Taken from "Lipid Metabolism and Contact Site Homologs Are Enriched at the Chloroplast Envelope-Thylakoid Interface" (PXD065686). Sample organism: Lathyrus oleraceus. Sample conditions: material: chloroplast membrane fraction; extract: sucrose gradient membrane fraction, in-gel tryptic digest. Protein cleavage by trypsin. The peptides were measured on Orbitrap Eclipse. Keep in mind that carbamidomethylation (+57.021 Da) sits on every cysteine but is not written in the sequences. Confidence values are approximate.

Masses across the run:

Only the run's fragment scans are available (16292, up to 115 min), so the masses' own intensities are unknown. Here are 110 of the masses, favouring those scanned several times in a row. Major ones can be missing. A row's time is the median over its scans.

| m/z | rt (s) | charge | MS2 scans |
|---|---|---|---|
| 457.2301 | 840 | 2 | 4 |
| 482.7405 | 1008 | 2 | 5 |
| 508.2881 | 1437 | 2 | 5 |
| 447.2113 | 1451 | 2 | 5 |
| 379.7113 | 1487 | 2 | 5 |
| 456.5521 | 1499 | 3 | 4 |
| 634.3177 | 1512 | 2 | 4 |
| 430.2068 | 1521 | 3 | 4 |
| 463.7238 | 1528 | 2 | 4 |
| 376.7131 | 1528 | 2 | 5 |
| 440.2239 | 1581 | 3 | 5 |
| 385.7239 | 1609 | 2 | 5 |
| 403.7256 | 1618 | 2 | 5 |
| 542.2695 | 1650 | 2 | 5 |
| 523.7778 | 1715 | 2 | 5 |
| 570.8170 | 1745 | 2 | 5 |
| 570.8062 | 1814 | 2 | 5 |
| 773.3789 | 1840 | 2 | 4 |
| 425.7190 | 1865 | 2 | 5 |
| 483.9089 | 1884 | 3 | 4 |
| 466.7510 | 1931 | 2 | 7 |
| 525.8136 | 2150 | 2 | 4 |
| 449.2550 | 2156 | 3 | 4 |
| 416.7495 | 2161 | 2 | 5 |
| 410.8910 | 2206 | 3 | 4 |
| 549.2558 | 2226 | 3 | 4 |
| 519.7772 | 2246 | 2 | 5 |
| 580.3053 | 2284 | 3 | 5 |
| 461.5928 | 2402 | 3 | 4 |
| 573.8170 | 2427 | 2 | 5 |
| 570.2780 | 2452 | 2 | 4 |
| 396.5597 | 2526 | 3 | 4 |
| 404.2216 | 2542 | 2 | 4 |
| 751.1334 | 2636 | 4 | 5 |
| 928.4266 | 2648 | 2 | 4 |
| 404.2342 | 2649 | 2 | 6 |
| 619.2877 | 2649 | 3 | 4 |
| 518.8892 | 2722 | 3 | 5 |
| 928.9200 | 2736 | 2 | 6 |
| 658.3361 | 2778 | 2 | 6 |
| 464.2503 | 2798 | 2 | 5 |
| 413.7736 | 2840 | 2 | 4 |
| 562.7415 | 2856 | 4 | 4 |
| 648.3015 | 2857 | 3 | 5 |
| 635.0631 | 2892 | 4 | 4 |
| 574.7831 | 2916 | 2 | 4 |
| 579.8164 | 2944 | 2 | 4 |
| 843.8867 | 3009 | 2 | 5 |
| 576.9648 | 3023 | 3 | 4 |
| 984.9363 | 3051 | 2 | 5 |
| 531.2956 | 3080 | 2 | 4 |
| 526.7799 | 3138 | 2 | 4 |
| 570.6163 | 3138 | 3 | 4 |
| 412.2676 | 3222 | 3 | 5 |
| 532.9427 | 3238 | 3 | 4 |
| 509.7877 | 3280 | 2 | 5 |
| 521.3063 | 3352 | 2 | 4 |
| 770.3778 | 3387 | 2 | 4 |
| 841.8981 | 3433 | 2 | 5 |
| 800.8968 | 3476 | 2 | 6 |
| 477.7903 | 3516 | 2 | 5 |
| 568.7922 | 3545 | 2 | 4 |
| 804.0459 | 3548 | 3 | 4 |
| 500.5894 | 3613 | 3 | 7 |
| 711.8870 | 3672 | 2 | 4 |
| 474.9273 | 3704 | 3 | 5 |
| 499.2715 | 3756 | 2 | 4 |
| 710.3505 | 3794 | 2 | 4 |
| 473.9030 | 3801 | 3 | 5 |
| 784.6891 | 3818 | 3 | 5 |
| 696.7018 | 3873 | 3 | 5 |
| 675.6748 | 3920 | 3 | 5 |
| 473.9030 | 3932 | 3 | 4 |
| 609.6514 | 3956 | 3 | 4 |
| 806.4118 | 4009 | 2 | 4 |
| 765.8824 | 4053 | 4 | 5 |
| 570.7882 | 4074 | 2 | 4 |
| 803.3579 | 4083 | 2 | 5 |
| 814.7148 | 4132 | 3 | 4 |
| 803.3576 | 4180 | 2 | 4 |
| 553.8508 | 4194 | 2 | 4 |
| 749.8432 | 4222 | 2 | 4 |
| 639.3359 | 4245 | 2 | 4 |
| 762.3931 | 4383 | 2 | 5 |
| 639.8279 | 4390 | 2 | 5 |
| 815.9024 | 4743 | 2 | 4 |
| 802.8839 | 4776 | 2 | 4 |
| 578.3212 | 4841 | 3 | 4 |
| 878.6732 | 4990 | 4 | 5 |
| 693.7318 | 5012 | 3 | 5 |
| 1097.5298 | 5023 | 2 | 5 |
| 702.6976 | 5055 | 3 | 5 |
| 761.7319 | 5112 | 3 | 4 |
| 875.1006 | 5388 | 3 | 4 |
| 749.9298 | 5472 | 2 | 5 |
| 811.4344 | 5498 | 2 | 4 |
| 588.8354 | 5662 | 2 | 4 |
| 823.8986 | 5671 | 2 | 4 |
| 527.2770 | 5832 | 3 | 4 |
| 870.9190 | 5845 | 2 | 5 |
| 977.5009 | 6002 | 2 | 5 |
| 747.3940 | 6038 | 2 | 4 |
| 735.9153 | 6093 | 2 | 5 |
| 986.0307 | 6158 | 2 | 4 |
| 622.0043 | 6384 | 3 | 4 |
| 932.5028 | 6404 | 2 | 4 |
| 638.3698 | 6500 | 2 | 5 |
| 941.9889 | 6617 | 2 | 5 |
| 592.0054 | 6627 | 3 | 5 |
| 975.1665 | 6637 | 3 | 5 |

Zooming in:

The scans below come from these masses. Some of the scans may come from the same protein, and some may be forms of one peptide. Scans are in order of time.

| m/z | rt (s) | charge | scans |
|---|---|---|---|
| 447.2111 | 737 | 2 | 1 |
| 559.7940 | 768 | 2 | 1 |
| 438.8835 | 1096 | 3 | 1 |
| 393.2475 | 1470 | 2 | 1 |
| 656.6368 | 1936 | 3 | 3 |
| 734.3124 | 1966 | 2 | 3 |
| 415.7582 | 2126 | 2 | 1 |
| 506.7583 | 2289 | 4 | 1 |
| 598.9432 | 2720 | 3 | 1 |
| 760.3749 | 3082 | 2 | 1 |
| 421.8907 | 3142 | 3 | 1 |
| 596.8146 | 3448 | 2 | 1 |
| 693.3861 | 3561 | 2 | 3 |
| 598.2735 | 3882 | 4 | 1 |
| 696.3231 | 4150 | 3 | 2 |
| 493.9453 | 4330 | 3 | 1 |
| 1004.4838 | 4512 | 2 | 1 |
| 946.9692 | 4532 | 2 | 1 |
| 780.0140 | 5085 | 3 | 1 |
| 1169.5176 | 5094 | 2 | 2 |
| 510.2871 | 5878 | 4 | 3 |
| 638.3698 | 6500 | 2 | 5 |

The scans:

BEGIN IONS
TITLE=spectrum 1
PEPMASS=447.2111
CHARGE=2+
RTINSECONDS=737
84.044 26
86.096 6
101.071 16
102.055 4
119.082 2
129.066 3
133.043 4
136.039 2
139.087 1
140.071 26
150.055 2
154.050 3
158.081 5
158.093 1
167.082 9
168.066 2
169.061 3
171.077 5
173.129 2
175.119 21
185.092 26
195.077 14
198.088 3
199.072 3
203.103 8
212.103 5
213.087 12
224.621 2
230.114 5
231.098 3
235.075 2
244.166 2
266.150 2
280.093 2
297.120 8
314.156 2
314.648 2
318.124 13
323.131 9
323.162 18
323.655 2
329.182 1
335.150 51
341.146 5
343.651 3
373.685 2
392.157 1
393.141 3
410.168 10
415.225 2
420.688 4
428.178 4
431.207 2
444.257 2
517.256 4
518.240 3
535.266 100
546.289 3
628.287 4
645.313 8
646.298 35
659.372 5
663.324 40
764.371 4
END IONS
Ion assignments:
* 175.119 = y1 +R
* 335.150 = y2 +C
* 535.266 = y4 +SL
* 663.324 = y5 +Q
* 764.371 = y6 +T
* 231.098 = b2 +ET
* 158.093 = y1-NH3
* 318.124 = y2-NH3
* 431.207 = y3-NH3
* 517.256 = y4-H2O
* 518.240 = y4-NH3
* 645.313 = y5-H2O
* 646.298 = y5-NH3
* 323.162 = y5-H2O++
* 323.655 = y5-NH3++
* 373.685 = y6-H2O++
* 213.087 = b2-H2O
* 341.146 = b3-H2O
* 428.178 = b4-H2O
* 102.055 = a1
* 203.103 = a2
* 212.103 = internal TQ-H2O
* 230.114 = internal TQ
* 329.182 = internal QSL
* 84.044 = Imm-E-H2O
* 86.096 = Imm-L/I
* 101.071 = Imm-Q
* 133.043 = Imm-C(cam)
ID: ETQSLCR
ID confidence: high, 99%

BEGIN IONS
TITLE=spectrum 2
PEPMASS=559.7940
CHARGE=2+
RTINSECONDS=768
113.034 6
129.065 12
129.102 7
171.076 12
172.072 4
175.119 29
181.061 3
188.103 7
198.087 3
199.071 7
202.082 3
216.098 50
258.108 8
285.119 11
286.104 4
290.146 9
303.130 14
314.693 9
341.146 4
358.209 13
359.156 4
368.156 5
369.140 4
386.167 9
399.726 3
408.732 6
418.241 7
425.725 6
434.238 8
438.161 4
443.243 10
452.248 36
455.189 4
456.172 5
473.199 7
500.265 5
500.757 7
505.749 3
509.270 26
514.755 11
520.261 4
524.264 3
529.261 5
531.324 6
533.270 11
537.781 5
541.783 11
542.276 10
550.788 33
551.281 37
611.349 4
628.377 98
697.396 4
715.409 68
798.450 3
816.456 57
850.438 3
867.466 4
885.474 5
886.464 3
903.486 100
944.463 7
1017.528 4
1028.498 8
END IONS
Ion assignments:
* 175.119 = y1 +R
* 290.146 = y2 +D
* 418.241 = y3 +K
* 531.324 = y4 +L
* 628.377 = y5 +P
* 314.693 = y5++
* 715.409 = y6 +S
* 358.209 = y6++
* 816.456 = y7 +T
* 408.732 = y7++
* 903.486 = y8 +S
* 452.248 = y8++
* 1017.528 = y9 +N
* 509.270 = y9++
* 216.098 = b2 +TN
* 303.130 = b3 +S
* 944.463 = b9
* 611.349 = y5-NH3
* 697.396 = y6-H2O
* 798.450 = y7-H2O
* 399.726 = y7-H2O++
* 885.474 = y8-H2O
* 886.464 = y8-NH3
* 443.243 = y8-H2O++
* 500.265 = y9-H2O++
* 500.757 = y9-NH3++
* 198.087 = b2-H2O
* 199.071 = b2-NH3
* 285.119 = b3-H2O
* 286.104 = b3-NH3
* 386.167 = b4-H2O
* 473.199 = b5-H2O
* 188.103 = a2
* 550.788 = parent-H2O++
* 551.281 = parent-NH3++
* 202.082 = internal NS
ID: TNSTSPLKDR
ID confidence: high, 99%

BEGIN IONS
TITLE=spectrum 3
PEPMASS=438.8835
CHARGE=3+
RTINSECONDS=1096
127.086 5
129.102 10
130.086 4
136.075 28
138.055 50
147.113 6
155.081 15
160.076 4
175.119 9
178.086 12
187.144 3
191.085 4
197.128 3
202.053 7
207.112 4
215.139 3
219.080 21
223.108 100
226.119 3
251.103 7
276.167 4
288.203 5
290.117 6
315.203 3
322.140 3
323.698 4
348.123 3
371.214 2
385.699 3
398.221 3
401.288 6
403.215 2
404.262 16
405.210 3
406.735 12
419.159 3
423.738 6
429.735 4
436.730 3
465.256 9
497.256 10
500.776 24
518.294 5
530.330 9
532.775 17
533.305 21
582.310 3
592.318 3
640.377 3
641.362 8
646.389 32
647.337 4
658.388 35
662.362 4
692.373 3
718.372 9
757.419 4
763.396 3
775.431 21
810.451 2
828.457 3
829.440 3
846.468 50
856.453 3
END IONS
Ion assignments:
* 147.113 = y1 +K
* 404.262 = y3 +TR
* 533.305 = y4 +E
* 646.389 = y5 +L
* 323.698 = y5++
* 775.431 = y6 +E
* 846.468 = y7 +A
* 423.738 = y7++
* 497.256 = y8++ +M[Oxidation]
* 532.775 = y9++ +A
* 251.103 = b2 +SY
* 322.140 = b3 +A
* 129.102 = y1-H2O
* 130.086 = y1-NH3
* 757.419 = y6-H2O
* 828.457 = y7-H2O
* 829.440 = y7-NH3
* 465.256 = y8-CH4SO++
* 500.776 = y9-CH4SO++
* 223.108 = a2
* 191.085 = internal AM[Oxidation]-CO
* 219.080 = internal AM[Oxidation]
* 290.117 = internal AM[Oxidation]A
* 348.123 = internal M[Oxidation]AE
* 419.159 = internal AM[Oxidation]AE
* 136.075 = Imm-Y
ID: SYAM[Oxidation]AELETRK
ID confidence: high, 99%

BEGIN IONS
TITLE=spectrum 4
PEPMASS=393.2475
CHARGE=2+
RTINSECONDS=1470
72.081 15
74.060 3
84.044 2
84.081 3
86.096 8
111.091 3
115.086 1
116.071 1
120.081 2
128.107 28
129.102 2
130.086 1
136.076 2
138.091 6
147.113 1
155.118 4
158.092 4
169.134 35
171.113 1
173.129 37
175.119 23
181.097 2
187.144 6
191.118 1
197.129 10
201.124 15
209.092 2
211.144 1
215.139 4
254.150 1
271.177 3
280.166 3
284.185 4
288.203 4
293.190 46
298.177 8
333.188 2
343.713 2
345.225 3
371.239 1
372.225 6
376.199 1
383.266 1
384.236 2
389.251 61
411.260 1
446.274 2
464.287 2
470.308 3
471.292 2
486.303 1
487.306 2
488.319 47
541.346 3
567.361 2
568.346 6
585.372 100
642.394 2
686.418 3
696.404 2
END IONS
Ion assignments:
* 175.119 = y1 +R
* 288.203 = y2 +I
* 389.251 = y3 +T
* 488.319 = y4 +V
* 585.372 = y5 +P
* 293.190 = y5++
* 686.418 = y6 +T
* 343.713 = y6++
* 201.124 = b2 +VT
* 298.177 = b3 +P
* 158.092 = y1-NH3
* 271.177 = y2-NH3
* 371.239 = y3-H2O
* 372.225 = y3-NH3
* 470.308 = y4-H2O
* 471.292 = y4-NH3
* 567.361 = y5-H2O
* 568.346 = y5-NH3
* 284.185 = y5-H2O++
* 280.166 = b3-H2O
* 173.129 = a2
* 169.134 = internal PV-CO
* 187.144 = internal TI-CO
* 197.129 = internal PV
* 215.139 = internal TI
* 411.260 = internal PVTI
* 72.081 = Imm-V
* 74.060 = Imm-T
* 86.096 = Imm-L/I
ID: VTPVTIR
ID confidence: high, 99%

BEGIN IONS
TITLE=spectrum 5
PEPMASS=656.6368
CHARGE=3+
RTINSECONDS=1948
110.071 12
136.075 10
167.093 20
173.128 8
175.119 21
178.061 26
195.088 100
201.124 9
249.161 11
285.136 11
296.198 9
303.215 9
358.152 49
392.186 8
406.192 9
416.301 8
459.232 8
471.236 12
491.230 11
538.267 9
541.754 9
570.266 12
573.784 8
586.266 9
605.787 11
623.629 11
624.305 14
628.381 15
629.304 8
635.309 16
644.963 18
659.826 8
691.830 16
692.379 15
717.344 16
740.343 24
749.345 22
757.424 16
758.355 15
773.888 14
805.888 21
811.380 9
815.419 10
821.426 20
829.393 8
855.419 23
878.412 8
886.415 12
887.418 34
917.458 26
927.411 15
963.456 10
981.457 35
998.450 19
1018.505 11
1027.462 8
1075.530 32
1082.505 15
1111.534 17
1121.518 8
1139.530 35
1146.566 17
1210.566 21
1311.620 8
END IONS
Ion assignments:
* 175.119 = y1 +R
* 303.215 = y2 +K
* 416.301 = y3 +L
* 692.379 = y5 +EM[Oxidation]
* 821.426 = y6 +E
* 981.457 = y7 +C
* 491.230 = y7++
* 1082.505 = y8 +T
* 541.754 = y8++
* 1139.530 = y9 +G
* 570.266 = y9++
* 1210.566 = y10 +A
* 605.787 = y10++
* 1311.620 = y11 +T
* 691.830 = y12++ +A
* 749.345 = y13++ +N[Deamidated]
* 805.888 = y14++ +L
* 887.418 = y15++ +Y
* 195.088 = b2 +GH
* 358.152 = b3 +Y
* 471.236 = b4 +L
* 586.266 = b5 +N[Deamidated]
* 758.355 = b7 +AT
* 829.393 = b8 +A
* 886.415 = b9 +G
* 628.381 = y5-CH4SO
* 757.424 = y6-CH4SO
* 917.458 = y7-CH4SO
* 963.456 = y7-H2O
* 459.232 = y7-CH4SO++
* 1018.505 = y8-CH4SO
* 1075.530 = y9-CH4SO
* 1121.518 = y9-H2O
* 538.267 = y9-CH4SO++
* 1146.566 = y10-CH4SO
* 573.784 = y10-CH4SO++
* 659.826 = y12-CH4SO++
* 717.344 = y13-CH4SO++
* 773.888 = y14-CH4SO++
* 855.419 = y15-CH4SO++
* 878.412 = y15-H2O++
* 740.343 = b7-H2O
* 811.380 = b8-H2O
* 406.192 = b8-H2O++
* 167.093 = a2
* 635.309 = parent-CH4SO+++
* 392.186 = internal YLN[Deamidated]
* 110.071 = Imm-H
* 136.075 = Imm-Y
ID: GHYLN[Deamidated]ATAGTCEEM[Oxidation]LKR
ID confidence: high, 99%

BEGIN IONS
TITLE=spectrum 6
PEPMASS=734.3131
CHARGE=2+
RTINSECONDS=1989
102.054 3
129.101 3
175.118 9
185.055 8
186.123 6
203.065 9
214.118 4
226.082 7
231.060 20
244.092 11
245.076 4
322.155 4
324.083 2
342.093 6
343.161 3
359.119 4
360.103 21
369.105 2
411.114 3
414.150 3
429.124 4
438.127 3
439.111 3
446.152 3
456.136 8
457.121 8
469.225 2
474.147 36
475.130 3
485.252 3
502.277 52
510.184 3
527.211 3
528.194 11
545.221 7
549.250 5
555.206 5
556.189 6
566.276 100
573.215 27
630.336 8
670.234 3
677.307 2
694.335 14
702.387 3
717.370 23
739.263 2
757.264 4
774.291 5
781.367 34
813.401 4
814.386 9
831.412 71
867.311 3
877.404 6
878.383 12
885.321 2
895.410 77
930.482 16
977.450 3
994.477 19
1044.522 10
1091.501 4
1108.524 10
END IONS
Ion assignments:
* 175.118 = y1 +R
* 322.155 = y2 +M[Oxidation]
* 469.225 = y3 +F
* 566.276 = y4 +P
* 694.335 = y5 +Q
* 781.367 = y6 +S
* 895.410 = y7 +N
* 994.477 = y8 +V
* 1108.524 = y9 +N
* 231.060 = b2 +DD
* 360.103 = b3 +E
* 474.147 = b4 +N
* 573.215 = b5 +V
* 774.291 = b7 +NS
* 502.277 = y4-CH4SO
* 549.250 = y4-NH3
* 630.336 = y5-CH4SO
* 677.307 = y5-NH3
* 717.370 = y6-CH4SO
* 831.412 = y7-CH4SO
* 877.404 = y7-H2O
* 878.383 = y7-NH3
* 930.482 = y8-CH4SO
* 977.450 = y8-NH3
* 1044.522 = y9-CH4SO
* 1091.501 = y9-NH3
* 342.093 = b3-H2O
* 456.136 = b4-H2O
* 457.121 = b4-NH3
* 555.206 = b5-H2O
* 556.189 = b5-NH3
* 670.234 = b6-NH3
* 757.264 = b7-NH3
* 885.321 = b8-NH3
* 203.065 = a2
* 446.152 = a4
* 545.221 = a5
* 186.123 = internal NV-CO
* 214.118 = internal NV
* 226.082 = internal EN-H2O
* 244.092 = internal EN
* 245.076 = internal DE
* 343.161 = internal ENV
* 359.119 = internal DEN
* 102.054 = Imm-E
ID: DDENVNSQPFM[Oxidation]R
ID confidence: high, 99%

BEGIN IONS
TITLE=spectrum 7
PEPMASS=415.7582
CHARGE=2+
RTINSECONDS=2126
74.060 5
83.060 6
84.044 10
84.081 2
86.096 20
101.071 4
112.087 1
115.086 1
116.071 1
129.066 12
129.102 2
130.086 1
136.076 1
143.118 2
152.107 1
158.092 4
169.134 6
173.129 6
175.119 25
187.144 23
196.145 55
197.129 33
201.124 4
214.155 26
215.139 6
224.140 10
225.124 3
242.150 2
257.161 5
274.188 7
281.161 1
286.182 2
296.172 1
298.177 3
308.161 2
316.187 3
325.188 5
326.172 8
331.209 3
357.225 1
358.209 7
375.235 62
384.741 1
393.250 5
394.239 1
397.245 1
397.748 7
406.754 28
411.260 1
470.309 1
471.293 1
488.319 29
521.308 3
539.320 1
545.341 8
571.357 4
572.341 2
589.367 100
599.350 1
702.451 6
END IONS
Ion assignments:
* 175.119 = y1 +R
* 274.188 = y2 +V
* 375.235 = y3 +T
* 488.319 = y4 +I
* 589.367 = y5 +T
* 702.451 = y6 +I
* 242.150 = b2 +QI
* 158.092 = y1-NH3
* 257.161 = y2-NH3
* 357.225 = y3-H2O
* 358.209 = y3-NH3
* 470.309 = y4-H2O
* 471.293 = y4-NH3
* 571.357 = y5-H2O
* 572.341 = y5-NH3
* 286.182 = y5-H2O++
* 224.140 = b2-H2O
* 225.124 = b2-NH3
* 325.188 = b3-H2O
* 326.172 = b3-NH3
* 539.320 = b5-H2O
* 101.071 = a1
* 214.155 = a2
* 406.754 = parent-H2O++
* 173.129 = internal TV-CO
* 187.144 = internal IT-CO
* 197.129 = internal IT-H2O
* 201.124 = internal TV
* 215.139 = internal IT
* 298.177 = internal TIT-H2O
* 316.187 = internal TIT
* 74.060 = Imm-T
* 84.044 = Imm-Q-NH3
* 86.096 = Imm-L/I
* 112.087 = Imm-R-NH3
ID: QITITVR
ID confidence: high, 99%

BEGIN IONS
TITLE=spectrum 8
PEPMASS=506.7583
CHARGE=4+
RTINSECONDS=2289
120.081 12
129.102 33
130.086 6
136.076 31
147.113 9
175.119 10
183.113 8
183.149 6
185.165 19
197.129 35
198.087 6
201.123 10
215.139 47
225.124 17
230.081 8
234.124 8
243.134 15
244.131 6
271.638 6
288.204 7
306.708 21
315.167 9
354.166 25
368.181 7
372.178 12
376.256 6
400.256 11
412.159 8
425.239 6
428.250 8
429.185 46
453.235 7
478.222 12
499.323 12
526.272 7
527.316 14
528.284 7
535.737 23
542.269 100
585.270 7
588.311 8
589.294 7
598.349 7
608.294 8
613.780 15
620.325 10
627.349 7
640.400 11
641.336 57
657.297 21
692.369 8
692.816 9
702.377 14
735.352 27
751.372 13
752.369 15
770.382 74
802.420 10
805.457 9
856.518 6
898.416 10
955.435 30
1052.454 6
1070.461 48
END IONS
Ion assignments:
* 147.113 = y1 +K
* 376.256 = y3 +TK
* 620.325 = y5 +DE
* 735.352 = y6 +D
* 368.181 = y6++
* 898.416 = y7 +Y
* 955.435 = y8 +G
* 478.222 = y8++
* 1070.461 = y9 +D
* 535.737 = y9++
* 585.270 = y10++ +V
* 613.780 = y11++ +G
* 657.297 = y12++ +S
* 692.816 = y13++ +A
* 527.316 = b5
* 640.400 = b6 +I
* 428.250 = b9++ +ASG
* 129.102 = y1-H2O
* 130.086 = y1-NH3
* 1052.454 = y9-H2O
* 185.165 = a2
* 499.323 = a5
* 244.131 = internal SGV
* 315.167 = internal KDA
* 136.076 = Imm-Y
ID: IVKDAIASGVDGYDDETKK
ID confidence: high, 99%

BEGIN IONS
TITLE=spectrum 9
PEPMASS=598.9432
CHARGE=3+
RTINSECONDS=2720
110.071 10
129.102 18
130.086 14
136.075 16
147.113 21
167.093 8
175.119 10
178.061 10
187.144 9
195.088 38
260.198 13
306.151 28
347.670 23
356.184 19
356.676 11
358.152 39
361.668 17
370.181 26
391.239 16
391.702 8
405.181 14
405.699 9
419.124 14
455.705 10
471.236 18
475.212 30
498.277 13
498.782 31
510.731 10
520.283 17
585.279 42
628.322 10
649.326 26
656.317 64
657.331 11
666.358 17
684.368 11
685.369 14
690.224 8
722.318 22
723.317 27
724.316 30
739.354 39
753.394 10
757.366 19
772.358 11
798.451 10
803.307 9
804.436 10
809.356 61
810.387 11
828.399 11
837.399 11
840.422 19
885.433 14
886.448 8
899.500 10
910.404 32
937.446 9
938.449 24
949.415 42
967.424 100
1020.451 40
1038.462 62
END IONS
Relative to scan 5, the neutral mass is about 173.08 Da lighter. Shared peaks include that scan's b2, b3 and b4. Shifted by that mass: that scan's b7 to 585.279 (b5 here), b8 to 656.317 (b6 here).
Ion assignments:
* 147.113 = y1 +K
* 260.198 = y2 +L
* 391.239 = y3 +M
* 520.283 = y4 +E
* 649.326 = y5 +E
* 809.356 = y6 +C
* 405.181 = y6++
* 910.404 = y7 +T
* 455.705 = y7++
* 967.424 = y8 +G
* 1038.462 = y9 +A
* 195.088 = b2 +GH
* 358.152 = b3 +Y
* 471.236 = b4 +L
* 585.279 = b5 +N
* 656.317 = b6 +A
* 757.366 = b7 +T
* 828.399 = b8 +A
* 129.102 = y1-H2O
* 130.086 = y1-NH3
* 949.415 = y8-H2O
* 475.212 = y8-H2O++
* 1020.451 = y9-H2O
* 510.731 = y9-H2O++
* 739.354 = b7-H2O
* 370.181 = b7-H2O++
* 810.387 = b8-H2O
* 405.699 = b8-H2O++
* 167.093 = a2
* 628.322 = a6
* 419.124 = internal CEE
* 110.071 = Imm-H
* 136.075 = Imm-Y
ID: GHYLNATAGTCEEMLK
ID confidence: high, 99%

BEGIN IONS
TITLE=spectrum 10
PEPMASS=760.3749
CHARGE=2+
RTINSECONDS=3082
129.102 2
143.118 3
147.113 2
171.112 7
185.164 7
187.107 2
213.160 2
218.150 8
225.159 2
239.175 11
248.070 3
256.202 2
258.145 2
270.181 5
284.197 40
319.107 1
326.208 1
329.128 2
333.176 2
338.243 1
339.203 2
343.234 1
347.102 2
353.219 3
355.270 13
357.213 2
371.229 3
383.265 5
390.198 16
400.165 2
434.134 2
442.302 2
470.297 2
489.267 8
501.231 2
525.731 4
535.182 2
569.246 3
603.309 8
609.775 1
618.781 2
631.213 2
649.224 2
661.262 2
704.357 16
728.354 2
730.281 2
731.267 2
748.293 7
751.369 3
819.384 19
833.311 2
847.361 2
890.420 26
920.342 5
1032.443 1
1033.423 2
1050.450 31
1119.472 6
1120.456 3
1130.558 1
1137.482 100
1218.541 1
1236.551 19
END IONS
Ion assignments:
* 147.113 = y1 +K
* 218.150 = y2 +A
* 333.176 = y3 +D
* 390.198 = y4 +G
* 489.267 = y5 +V
* 603.309 = y6 +N
* 704.357 = y7 +T
* 819.384 = y8 +D
* 890.420 = y9 +A
* 1050.450 = y10 +C
* 525.731 = y10++
* 1137.482 = y11 +S
* 569.246 = y11++
* 1236.551 = y12 +V
* 618.781 = y12++
* 171.112 = b2 +LG
* 284.197 = b3 +L
* 383.265 = b4 +V
* 470.297 = b5 +S
* 1130.558 = b11
* 129.102 = y1-H2O
* 1032.443 = y10-H2O
* 1033.423 = y10-NH3
* 1119.472 = y11-H2O
* 1120.456 = y11-NH3
* 1218.541 = y12-H2O
* 609.775 = y12-H2O++
* 143.118 = a2
* 256.202 = a3
* 355.270 = a4
* 442.302 = a5
* 751.369 = parent-H2O++
* 185.164 = internal LV-CO
* 187.107 = internal VS
* 213.160 = internal LV
* 248.070 = internal SC
* 270.181 = internal GLV
* 319.107 = internal SCA
* 347.102 = internal CAD
* 357.213 = internal GLVS
* 434.134 = internal SCAD
ID: LGLVSCADTNVGDAK
ID confidence: high, 99%

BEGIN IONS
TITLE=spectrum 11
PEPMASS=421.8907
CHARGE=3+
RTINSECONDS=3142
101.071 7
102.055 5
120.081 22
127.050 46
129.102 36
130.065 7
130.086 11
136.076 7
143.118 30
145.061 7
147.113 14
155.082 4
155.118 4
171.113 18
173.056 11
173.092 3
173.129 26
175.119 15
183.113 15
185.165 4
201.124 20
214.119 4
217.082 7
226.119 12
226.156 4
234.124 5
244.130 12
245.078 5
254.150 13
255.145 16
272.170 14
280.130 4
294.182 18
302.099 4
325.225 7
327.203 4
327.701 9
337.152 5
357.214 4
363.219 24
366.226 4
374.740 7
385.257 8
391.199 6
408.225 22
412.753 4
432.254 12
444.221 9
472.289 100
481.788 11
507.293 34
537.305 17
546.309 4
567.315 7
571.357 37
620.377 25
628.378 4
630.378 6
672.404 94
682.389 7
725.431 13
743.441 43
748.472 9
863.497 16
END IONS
Ion assignments:
* 147.113 = y1 +K
* 294.182 = y2 +F
* 408.225 = y3 +N
* 507.293 = y4 +V
* 254.150 = y4++
* 620.377 = y5 +I
* 748.472 = y6 +K
* 374.740 = y6++
* 863.497 = y7 +D
* 432.254 = y7++
* 481.788 = y8++ +V
* 546.309 = y9++ +E
* 173.056 = b2 +GD
* 302.099 = b3 +E
* 129.102 = y1-H2O
* 130.086 = y1-NH3
* 391.199 = y3-NH3
* 366.226 = y6-NH3++
* 537.305 = y9-H2O++
* 145.061 = a2
* 327.203 = internal IVN
* 357.214 = internal DKI
* 102.055 = Imm-E
* 120.081 = Imm-F
ID: GDEVDKIVNFK
ID confidence: high, 99%

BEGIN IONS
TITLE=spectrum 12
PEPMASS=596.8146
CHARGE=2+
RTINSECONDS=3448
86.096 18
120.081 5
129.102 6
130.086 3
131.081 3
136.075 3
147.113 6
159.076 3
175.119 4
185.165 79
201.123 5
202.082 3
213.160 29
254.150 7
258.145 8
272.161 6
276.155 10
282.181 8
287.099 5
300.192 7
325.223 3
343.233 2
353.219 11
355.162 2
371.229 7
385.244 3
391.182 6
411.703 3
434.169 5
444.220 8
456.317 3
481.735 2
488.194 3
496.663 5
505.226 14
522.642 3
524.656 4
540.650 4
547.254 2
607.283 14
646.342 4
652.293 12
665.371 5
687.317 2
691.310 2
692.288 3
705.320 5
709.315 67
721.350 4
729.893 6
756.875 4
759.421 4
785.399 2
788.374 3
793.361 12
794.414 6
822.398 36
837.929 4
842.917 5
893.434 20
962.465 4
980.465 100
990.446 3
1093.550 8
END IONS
Ion assignments:
* 147.113 = y1 +K
* 276.155 = y2 +E
* 391.182 = y3 +D
* 505.226 = y4 +N
* 652.293 = y5 +F
* 709.315 = y6 +G
* 355.162 = y6++
* 822.398 = y7 +L
* 411.703 = y7++
* 893.434 = y8 +A
* 980.465 = y9 +S
* 1093.550 = y10 +L
* 213.160 = b2 +VL
* 300.192 = b3 +S
* 371.229 = b4 +A
* 129.102 = y1-H2O
* 130.086 = y1-NH3
* 258.145 = y2-H2O
* 488.194 = y4-NH3
* 691.310 = y6-H2O
* 692.288 = y6-NH3
* 962.465 = y9-H2O
* 481.735 = y9-H2O++
* 282.181 = b3-H2O
* 353.219 = b4-H2O
* 185.165 = a2
* 343.233 = a4
* 131.081 = internal SA-CO
* 159.076 = internal SA
* 201.123 = internal LS
* 254.150 = internal LSA-H2O
* 272.161 = internal LSA
* 385.244 = internal LSAL
* 434.169 = internal GFND
* 86.096 = Imm-L/I
* 120.081 = Imm-F
ID: VLSALGFNDEK
ID confidence: high, 99%

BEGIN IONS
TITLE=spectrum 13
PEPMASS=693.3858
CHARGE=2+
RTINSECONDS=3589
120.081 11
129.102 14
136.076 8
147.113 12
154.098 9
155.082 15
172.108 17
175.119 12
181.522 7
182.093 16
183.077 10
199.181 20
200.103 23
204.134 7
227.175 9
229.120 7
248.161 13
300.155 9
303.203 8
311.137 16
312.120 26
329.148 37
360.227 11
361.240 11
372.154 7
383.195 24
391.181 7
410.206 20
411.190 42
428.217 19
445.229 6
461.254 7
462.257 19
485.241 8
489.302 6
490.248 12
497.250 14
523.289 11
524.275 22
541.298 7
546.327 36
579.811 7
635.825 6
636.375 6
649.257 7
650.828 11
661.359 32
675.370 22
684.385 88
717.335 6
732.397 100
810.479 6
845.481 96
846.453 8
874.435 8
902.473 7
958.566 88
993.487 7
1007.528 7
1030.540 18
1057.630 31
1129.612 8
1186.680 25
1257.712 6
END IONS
Ion assignments:
* 147.113 = y1 +K
* 248.161 = y2 +T
* 361.240 = y3 +L
* 489.302 = y4 +Q
* 546.327 = y5 +G
* 661.359 = y6 +D
* 732.397 = y7 +A
* 845.481 = y8 +L
* 958.566 = y9 +L
* 1057.630 = y10 +V
* 1186.680 = y11 +E
* 1257.712 = y12 +A
* 200.103 = b2 +QA
* 329.148 = b3 +E
* 428.217 = b4 +V
* 541.298 = b5 +L
* 129.102 = y1-H2O
* 182.093 = b2-H2O
* 183.077 = b2-NH3
* 311.137 = b3-H2O
* 312.120 = b3-NH3
* 410.206 = b4-H2O
* 411.190 = b4-NH3
* 523.289 = b5-H2O
* 524.275 = b5-NH3
* 636.375 = b6-H2O
* 1007.528 = b10-H2O
* 172.108 = a2
* 684.385 = parent-H2O++
* 199.181 = internal LL-CO
* 227.175 = internal LL
* 229.120 = internal EV
* 300.155 = internal AEV
* 372.154 = internal ADGQ
ID: QAEVLLADGQLTK
ID confidence: medium, 70%
Other candidates: QAEVILADGQLTK (very low, 25%)
The sequence fits with Ile and with Leu.

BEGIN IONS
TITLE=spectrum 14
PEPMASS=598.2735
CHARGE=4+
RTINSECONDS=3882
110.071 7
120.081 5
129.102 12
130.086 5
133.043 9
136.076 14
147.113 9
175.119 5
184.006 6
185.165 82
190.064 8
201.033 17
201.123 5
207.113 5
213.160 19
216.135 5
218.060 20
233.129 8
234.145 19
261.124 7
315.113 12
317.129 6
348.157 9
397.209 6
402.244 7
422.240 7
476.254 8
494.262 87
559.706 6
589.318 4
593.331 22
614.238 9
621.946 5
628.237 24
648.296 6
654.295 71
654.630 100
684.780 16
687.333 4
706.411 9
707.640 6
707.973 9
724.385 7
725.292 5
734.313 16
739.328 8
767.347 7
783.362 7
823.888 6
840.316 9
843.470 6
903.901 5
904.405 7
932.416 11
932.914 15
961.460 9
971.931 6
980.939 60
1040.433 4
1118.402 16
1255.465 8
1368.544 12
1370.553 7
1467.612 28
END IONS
Ion assignments:
* 147.113 = y1 +K
* 234.145 = y2 +S
* 397.209 = y3 +Y
* 494.262 = y4 +P
* 593.331 = y5 +V
* 706.411 = y6 +I
* 843.470 = y7 +H
* 422.240 = y7++
* 687.333 = y11++
* 767.347 = y12++ +C
* 823.888 = y13++ +L
* 903.901 = y14++ +C
* 932.416 = y15++ +G
* 621.946 = y15+++
* 980.939 = y16++ +P
* 654.295 = y16+++
* 707.640 = y17+++ +C
* 213.160 = b2 +LV
* 129.102 = y1-H2O
* 130.086 = y1-NH3
* 216.135 = y2-H2O
* 476.254 = y4-H2O
* 971.931 = y16-H2O++
* 185.165 = a2
* 190.064 = internal GC-CO
* 218.060 = internal GC
* 233.129 = internal PY-CO
* 261.124 = internal PY
* 315.113 = internal GCP
* 317.129 = internal VGC
* 348.157 = internal PYS
* 725.292 = internal PGCLCH
* 110.071 = Imm-H
* 133.043 = Imm-C(cam)
* 136.076 = Imm-Y
* 654.630 = y16+++ isotope
* 707.973 = y17+++ isotope
* 904.405 = y14++ isotope
* 932.914 = y15++ isotope
ID: LVGCPGCLCHDYDHIVPYSK
ID confidence: high, 99%

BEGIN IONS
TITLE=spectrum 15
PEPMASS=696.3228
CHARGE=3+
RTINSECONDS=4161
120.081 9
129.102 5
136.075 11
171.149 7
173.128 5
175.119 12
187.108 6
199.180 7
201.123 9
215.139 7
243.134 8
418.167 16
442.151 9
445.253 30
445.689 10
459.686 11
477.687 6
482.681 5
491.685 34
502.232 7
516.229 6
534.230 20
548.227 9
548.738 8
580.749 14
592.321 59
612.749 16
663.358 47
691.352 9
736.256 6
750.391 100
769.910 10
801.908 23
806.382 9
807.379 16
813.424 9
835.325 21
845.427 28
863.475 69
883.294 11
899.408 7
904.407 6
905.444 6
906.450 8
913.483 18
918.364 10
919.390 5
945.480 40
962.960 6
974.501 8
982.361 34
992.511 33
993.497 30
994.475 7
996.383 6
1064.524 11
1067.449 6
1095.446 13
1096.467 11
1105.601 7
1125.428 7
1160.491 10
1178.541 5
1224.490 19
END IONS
Ion assignments:
* 175.119 = y1 +R
* 445.253 = y4 +GNV
* 592.321 = y5 +F
* 663.358 = y6 +A
* 750.391 = y7 +S
* 863.475 = y8 +L
* 992.511 = y9 +E
* 1105.601 = y10 +L
* 187.108 = b2 +VS
* 835.325 = b7
* 418.167 = b7++
* 982.361 = b8 +M[Oxidation]
* 491.685 = b8++
* 1095.446 = b9 +L
* 548.227 = b9++
* 1224.490 = b10 +E
* 612.749 = b10++
* 974.501 = y9-H2O
* 918.364 = b8-CH4SO
* 482.681 = b8-H2O++
* 1160.491 = b10-CH4SO
* 1067.449 = a9
* 173.128 = internal LS-CO
* 201.123 = internal LS
* 215.139 = internal LE-CO
* 243.134 = internal LE
* 120.081 = Imm-F
ID: VSDRDM[Oxidation]DM[Oxidation]LELSAFGNVR
ID confidence: high, 99%

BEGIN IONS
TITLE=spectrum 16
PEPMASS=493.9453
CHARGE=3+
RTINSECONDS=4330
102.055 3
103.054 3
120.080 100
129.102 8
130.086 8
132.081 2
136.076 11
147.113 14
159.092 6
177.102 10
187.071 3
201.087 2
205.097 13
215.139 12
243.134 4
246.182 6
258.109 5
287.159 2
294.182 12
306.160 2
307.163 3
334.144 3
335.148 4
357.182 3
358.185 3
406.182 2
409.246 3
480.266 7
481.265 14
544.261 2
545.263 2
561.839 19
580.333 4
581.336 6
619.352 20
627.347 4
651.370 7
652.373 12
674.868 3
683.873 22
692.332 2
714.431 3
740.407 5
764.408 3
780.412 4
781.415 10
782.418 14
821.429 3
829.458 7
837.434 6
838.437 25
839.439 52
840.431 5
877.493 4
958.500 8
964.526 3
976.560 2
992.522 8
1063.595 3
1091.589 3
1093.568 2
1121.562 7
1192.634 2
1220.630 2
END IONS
Ion assignments:
* 147.113 = y1 +K
* 246.182 = y2 +V
* 409.246 = y3 +Y
* 561.839 = y9++
* 619.352 = y10++ +D
* 683.873 = y11++ +E
* 243.134 = b2 +LE
* 627.347 = b5 +DLR
* 129.102 = y1-H2O
* 130.086 = y1-NH3
* 674.868 = y11-H2O++
* 215.139 = a2
* 102.055 = Imm-E
* 136.076 = Imm-Y
ID: LEDLRIPYAYVK
ID confidence: high, 99%

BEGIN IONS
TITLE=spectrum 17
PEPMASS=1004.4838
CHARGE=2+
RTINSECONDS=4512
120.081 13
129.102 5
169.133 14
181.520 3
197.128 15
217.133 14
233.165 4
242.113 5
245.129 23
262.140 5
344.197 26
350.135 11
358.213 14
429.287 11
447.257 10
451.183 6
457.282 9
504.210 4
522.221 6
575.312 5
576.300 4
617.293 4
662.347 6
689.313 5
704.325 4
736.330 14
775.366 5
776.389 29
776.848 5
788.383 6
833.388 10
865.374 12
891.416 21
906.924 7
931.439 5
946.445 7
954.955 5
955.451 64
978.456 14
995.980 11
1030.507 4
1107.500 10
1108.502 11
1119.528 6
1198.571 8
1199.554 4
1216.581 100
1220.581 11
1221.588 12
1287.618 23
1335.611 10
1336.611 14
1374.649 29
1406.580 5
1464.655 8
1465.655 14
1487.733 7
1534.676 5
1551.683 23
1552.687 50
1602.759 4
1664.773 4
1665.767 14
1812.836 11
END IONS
Ion assignments:
* 262.140 = y2 +DK
* 447.257 = y4 +GK
* 576.300 = y5 +E
* 736.330 = y6 +C
* 865.374 = y7 +E
* 978.456 = y8 +L
* 1107.500 = y9 +E
* 1220.581 = y10 +L
* 1335.611 = y11 +D
* 1464.655 = y12 +E
* 1551.683 = y13 +S
* 1664.773 = y14 +I
* 954.955 = y16++ +PF
* 197.128 = b2 +VP
* 344.197 = b3 +F
* 457.282 = b4 +I
* 788.383 = b7 +SED
* 1030.507 = b9 +LE
* 931.439 = b16++
* 129.102 = y1-H2O
* 946.445 = y16-NH3++
* 169.133 = a2
* 429.287 = a4
* 995.980 = parent-NH3++
* 358.213 = internal PFI
* 689.313 = internal PFISED
* 120.081 = Imm-F
* 1108.502 = y9 isotope
* 1221.588 = y10 isotope
* 1336.611 = y11 isotope
ID: VPFISEDLELECEGKDK
ID confidence: high, 99%

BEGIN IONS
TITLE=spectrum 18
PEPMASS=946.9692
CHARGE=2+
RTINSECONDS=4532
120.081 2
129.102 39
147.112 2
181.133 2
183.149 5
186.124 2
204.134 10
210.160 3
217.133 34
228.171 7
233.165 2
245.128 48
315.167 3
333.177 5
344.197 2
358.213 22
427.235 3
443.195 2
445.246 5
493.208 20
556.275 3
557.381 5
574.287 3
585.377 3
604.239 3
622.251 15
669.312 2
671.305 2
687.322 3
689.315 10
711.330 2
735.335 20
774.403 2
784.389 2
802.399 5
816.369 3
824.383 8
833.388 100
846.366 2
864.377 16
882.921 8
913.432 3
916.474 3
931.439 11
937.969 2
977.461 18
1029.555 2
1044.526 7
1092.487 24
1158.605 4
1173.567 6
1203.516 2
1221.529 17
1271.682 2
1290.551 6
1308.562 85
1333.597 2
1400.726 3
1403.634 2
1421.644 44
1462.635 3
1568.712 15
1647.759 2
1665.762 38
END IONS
Ion assignments:
* 147.112 = y1 +K
* 204.134 = y2 +G
* 333.177 = y3 +E
* 493.208 = y4 +C
* 622.251 = y5 +E
* 735.335 = y6 +L
* 864.377 = y7 +E
* 977.461 = y8 +L
* 1092.487 = y9 +D
* 1221.529 = y10 +E
* 1308.562 = y11 +S
* 1421.644 = y12 +I
* 711.330 = y12++
* 1568.712 = y13 +F
* 1665.762 = y14 +P
* 833.388 = y14++
* 882.921 = y15++ +V
* 228.171 = b2 +KV
* 585.377 = b5 +PFI
* 916.474 = b8 +SED
* 1029.555 = b9 +L
* 1158.605 = b10 +E
* 1271.682 = b11 +L
* 1400.726 = b12 +E
* 129.102 = y1-H2O
* 186.124 = y2-H2O
* 315.167 = y3-H2O
* 604.239 = y5-H2O
* 846.366 = y7-H2O
* 1203.516 = y10-H2O
* 1290.551 = y11-H2O
* 1403.634 = y12-H2O
* 1647.759 = y14-H2O
* 824.383 = y14-H2O++
* 210.160 = b2-H2O
* 557.381 = a5
* 937.969 = parent-H2O++
* 217.133 = internal PF-CO
* 245.128 = internal PF
* 344.197 = internal VPF
* 358.213 = internal PFI
* 445.246 = internal PFIS
* 574.287 = internal PFISE
* 689.315 = internal PFISED
* 120.081 = Imm-F
ID: KVPFISEDLELECEGK
ID confidence: high, 99%

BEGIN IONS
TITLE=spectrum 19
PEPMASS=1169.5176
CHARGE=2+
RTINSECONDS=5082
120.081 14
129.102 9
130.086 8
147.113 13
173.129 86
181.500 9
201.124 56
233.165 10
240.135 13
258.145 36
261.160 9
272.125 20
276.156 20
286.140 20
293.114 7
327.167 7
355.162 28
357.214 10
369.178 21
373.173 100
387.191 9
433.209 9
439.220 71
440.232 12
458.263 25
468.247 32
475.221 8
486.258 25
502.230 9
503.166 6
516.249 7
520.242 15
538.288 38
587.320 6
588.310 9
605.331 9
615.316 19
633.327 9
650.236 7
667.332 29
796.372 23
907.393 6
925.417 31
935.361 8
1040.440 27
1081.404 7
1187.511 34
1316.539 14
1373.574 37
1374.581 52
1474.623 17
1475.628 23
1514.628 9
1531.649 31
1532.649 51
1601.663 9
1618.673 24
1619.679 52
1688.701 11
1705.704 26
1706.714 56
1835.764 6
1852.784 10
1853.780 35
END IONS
Ion assignments:
* 147.113 = y1 +K
* 276.156 = y2 +E
* 439.220 = y3 +Y
* 538.288 = y4 +V
* 667.332 = y5 +E
* 796.372 = y6 +E
* 925.417 = y7 +E
* 1040.440 = y8 +D
* 1187.511 = y9 +F
* 1373.574 = y11 +GE
* 1474.623 = y12 +T
* 1531.649 = y13 +G
* 1618.673 = y14 +S
* 1705.704 = y15 +S
* 1852.784 = y16 +F
* 201.124 = b2 +TV
* 258.145 = b3 +G
* 373.173 = b4 +D
* 486.258 = b5 +I
* 633.327 = b6 +F
* 129.102 = y1-H2O
* 130.086 = y1-NH3
* 1514.628 = y13-NH3
* 1601.663 = y14-NH3
* 1688.701 = y15-NH3
* 1835.764 = y16-NH3
* 240.135 = b3-H2O
* 355.162 = b4-H2O
* 468.247 = b5-H2O
* 615.316 = b6-H2O
* 173.129 = a2
* 458.263 = a5
* 605.331 = a6
* 233.165 = internal IF-CO
* 261.160 = internal IF
* 272.125 = internal VGD
* 286.140 = internal GDI
* 293.114 = internal YE
* 433.209 = internal GDIF
* 503.166 = internal DEEE
* 120.081 = Imm-F
* 1374.581 = y11 isotope
* 1475.628 = y12 isotope
* 1532.649 = y13 isotope
ID: TVGDIFSSGTGEFDEEEVYEK
ID confidence: high, 99%

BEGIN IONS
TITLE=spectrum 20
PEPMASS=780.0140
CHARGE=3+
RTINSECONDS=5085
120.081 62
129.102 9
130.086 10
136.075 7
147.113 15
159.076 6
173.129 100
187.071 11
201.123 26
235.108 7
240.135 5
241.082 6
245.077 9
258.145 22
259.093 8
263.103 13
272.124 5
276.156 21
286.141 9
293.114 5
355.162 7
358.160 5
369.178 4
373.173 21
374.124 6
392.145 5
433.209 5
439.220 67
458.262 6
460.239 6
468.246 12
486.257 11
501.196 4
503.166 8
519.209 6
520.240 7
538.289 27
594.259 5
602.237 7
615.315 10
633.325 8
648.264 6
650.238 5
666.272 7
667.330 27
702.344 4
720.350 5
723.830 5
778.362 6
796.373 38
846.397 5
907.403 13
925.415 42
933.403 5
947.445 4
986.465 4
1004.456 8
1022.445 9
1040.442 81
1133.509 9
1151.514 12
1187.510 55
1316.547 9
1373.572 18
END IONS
Same neutral mass as scan 19, in a different charge state and at about the same time. Recurring here: scan 19's y3, y4, y5, y6, y7, y8, y9 and y11.
Ion assignments:
* 147.113 = y1 +K
* 276.156 = y2 +E
* 439.220 = y3 +Y
* 538.289 = y4 +V
* 667.330 = y5 +E
* 796.373 = y6 +E
* 925.415 = y7 +E
* 1040.442 = y8 +D
* 1187.510 = y9 +F
* 594.259 = y9++
* 1316.547 = y10 +E
* 1373.572 = y11 +G
* 201.123 = b2 +TV
* 258.145 = b3 +G
* 373.173 = b4 +D
* 486.257 = b5 +I
* 633.325 = b6 +F
* 720.350 = b7 +S
* 1151.514 = b12
* 129.102 = y1-H2O
* 130.086 = y1-NH3
* 778.362 = y6-H2O
* 907.403 = y7-H2O
* 240.135 = b3-H2O
* 355.162 = b4-H2O
* 468.246 = b5-H2O
* 615.315 = b6-H2O
* 702.344 = b7-H2O
* 846.397 = b9-H2O
* 947.445 = b10-H2O
* 1133.509 = b12-H2O
* 173.129 = a2
* 458.262 = a5
* 159.076 = internal GT
* 187.071 = internal GE
* 235.108 = internal FS
* 241.082 = internal EE-H2O
* 245.077 = internal DE
* 259.093 = internal EE
* 263.103 = internal FD
* 272.124 = internal VGD
* 286.141 = internal GDI
* 293.114 = internal YE
* 358.160 = internal EEV
* 392.145 = internal EFD
* 433.209 = internal GDIF
* 120.081 = Imm-F
* 136.075 = Imm-Y
ID: TVGDIFSSGTGEFDEEEVYEK
ID confidence: high, 99%

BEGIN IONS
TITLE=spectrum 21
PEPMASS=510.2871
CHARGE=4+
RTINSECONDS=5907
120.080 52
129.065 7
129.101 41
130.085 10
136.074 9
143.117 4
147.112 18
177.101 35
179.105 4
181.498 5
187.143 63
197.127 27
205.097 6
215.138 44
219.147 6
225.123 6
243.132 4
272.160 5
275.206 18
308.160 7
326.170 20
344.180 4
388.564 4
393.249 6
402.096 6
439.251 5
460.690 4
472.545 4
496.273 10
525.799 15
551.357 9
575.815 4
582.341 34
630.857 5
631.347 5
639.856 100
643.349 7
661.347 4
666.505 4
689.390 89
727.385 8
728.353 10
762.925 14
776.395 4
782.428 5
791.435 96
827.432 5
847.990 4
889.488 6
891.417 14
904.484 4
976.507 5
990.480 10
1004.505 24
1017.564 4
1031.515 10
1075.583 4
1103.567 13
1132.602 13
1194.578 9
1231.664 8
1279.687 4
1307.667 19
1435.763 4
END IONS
Ion assignments:
* 147.112 = y1 +K
* 275.206 = y2 +K
* 551.357 = y4 +YI
* 525.799 = y8++
* 582.341 = y9++ +L
* 388.564 = y9+++
* 639.856 = y10++ +D
* 689.390 = y11++ +V
* 762.925 = y12++ +F
* 791.435 = y13++ +G
* 243.132 = b2 +EI
* 344.180 = b3 +T
* 661.347 = b6 +LGF
* 631.347 = b16+++
* 129.101 = y1-H2O
* 130.085 = y1-NH3
* 630.857 = y10-H2O++
* 782.428 = y13-H2O++
* 889.488 = y15-H2O++
* 225.123 = b2-H2O
* 326.170 = b3-H2O
* 439.251 = b4-H2O
* 496.273 = b5-H2O
* 643.349 = b6-H2O
* 215.138 = a2
* 177.101 = internal GF-CO
* 205.097 = internal GF
* 272.160 = internal TLG
* 120.080 = Imm-F
* 136.074 = Imm-Y
ID: EITLGFVDLLRDDYIKK
ID confidence: high, 99%

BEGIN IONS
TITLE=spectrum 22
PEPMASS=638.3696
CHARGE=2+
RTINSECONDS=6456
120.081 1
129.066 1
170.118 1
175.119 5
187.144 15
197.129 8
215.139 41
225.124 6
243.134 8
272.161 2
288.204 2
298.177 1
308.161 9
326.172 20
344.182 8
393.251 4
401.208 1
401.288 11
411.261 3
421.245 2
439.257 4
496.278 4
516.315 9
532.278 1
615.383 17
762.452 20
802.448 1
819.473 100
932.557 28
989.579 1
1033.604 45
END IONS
Ion assignments:
* 175.119 = y1 +R
* 288.204 = y2 +L
* 401.288 = y3 +L
* 516.315 = y4 +D
* 615.383 = y5 +V
* 762.452 = y6 +F
* 819.473 = y7 +G
* 932.557 = y8 +L
* 1033.604 = y9 +T
* 243.134 = b2 +EI
* 344.182 = b3 +T
* 802.448 = y7-NH3
* 225.124 = b2-H2O
* 326.172 = b3-H2O
* 439.257 = b4-H2O
* 496.278 = b5-H2O
* 215.139 = a2
* 272.161 = internal TLG
* 120.081 = Imm-F
ID: EITLGFVDLLR
ID confidence: high, 99%

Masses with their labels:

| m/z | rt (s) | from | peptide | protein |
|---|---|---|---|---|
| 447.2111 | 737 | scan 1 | ETQSLCR | a variant or close relative of TIC110 |
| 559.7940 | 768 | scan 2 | TNSTSPLKDR | HNH nuclease domain-containing protein (A0A9D5ALM9) |
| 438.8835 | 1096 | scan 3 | SYAM[Oxidation]AELETRK | Clp R domain-containing protein (A0A9D5BJT6) |
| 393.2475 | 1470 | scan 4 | VTPVTIR | Variant 2, ABC transporter G member 7 (A0A9D5AB04) |
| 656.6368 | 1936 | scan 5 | GHYLN[Deamidated]ATAGTCEEM[Oxidation]LKR | rbcL |
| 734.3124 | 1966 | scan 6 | DDENVNSQPFM[Oxidation]R | rbcL |
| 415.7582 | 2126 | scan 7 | QITITVR | Transmembrane protein (A0A9D4WZ66) |
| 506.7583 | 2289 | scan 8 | IVKDAIASGVDGYDDETKK | TIC110 |
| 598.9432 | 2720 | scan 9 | GHYLNATAGTCEEMLK | rbcL |
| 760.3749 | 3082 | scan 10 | LGLVSCADTNVGDAK | Variant 2, ABC transporter G member 7 (A0A9D5AB04) |
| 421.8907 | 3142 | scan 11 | GDEVDKIVNFK | TIC110 |
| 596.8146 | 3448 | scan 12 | VLSALGFNDEK | Clp R domain-containing protein (A0A9D5BJT6) |
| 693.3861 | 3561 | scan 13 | QAEVLLADGQLTK (I or L uncertain) | TIC110 |
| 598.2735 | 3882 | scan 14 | LVGCPGCLCHDYDHIVPYSK | HNH nuclease domain-containing protein (A0A9D5ALM9) |
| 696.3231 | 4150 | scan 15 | VSDRDM[Oxidation]DM[Oxidation]LELSAFGNVR | HNH nuclease domain-containing protein (A0A9D5ALM9) |
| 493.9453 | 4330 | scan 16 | LEDLRIPYAYVK | rbcL |
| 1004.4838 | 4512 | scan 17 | VPFISEDLELECEGKDK | Photosystem I reaction center subunit N, chloroplastic (A0A9D4WLL5) |
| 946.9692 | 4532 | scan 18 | KVPFISEDLELECEGK | Photosystem I reaction center subunit N, chloroplastic (A0A9D4WLL5) |
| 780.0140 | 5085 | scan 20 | TVGDIFSSGTGEFDEEEVYEK | TIC110 |
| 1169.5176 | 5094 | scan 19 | TVGDIFSSGTGEFDEEEVYEK | TIC110 |
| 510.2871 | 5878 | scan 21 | EITLGFVDLLRDDYIKK | rbcL |
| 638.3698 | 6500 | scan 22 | EITLGFVDLLR | rbcL |

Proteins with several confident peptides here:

- Scans 1, 8, 11, 13, 19 and 20: 5 peptides of Protein TIC110, chloroplastic (TIC110, O24303) or of its close relatives.
- Scans 2, 14 and 15: 3 peptides of HNH nuclease domain-containing protein (KIW84_041654, A0A9D5ALM9). These scans cover residues 22-31, 112-131 and 171-188 of its 199 residues.
- Scans 3 and 12: 2 peptides of Clp R domain-containing protein (KIW84_013161, A0A9D5BJT6). These scans cover residues 104-114 and 218-228 of its 249 residues.
- Scans 4 and 10: 2 peptides of Variant 2, ABC transporter G member 7 (KIW84_065945, A0A9D5AB04). These scans cover residues 157-163 and 290-304 of its 818 residues.
- Scans 5, 6, 9, 16, 21 and 22: 6 peptides of Ribulose bisphosphate carboxylase large chain (rbcL, P04717). These scans cover residues 135-146, 202-213, 237-253 and 340-356 of its 475 residues.
- Scans 17 and 18: 2 peptides of Photosystem I reaction center subunit N, chloroplastic (KIW84_052037, A0A9D4WLL5). These scans cover residues 142-159 of its 170 residues.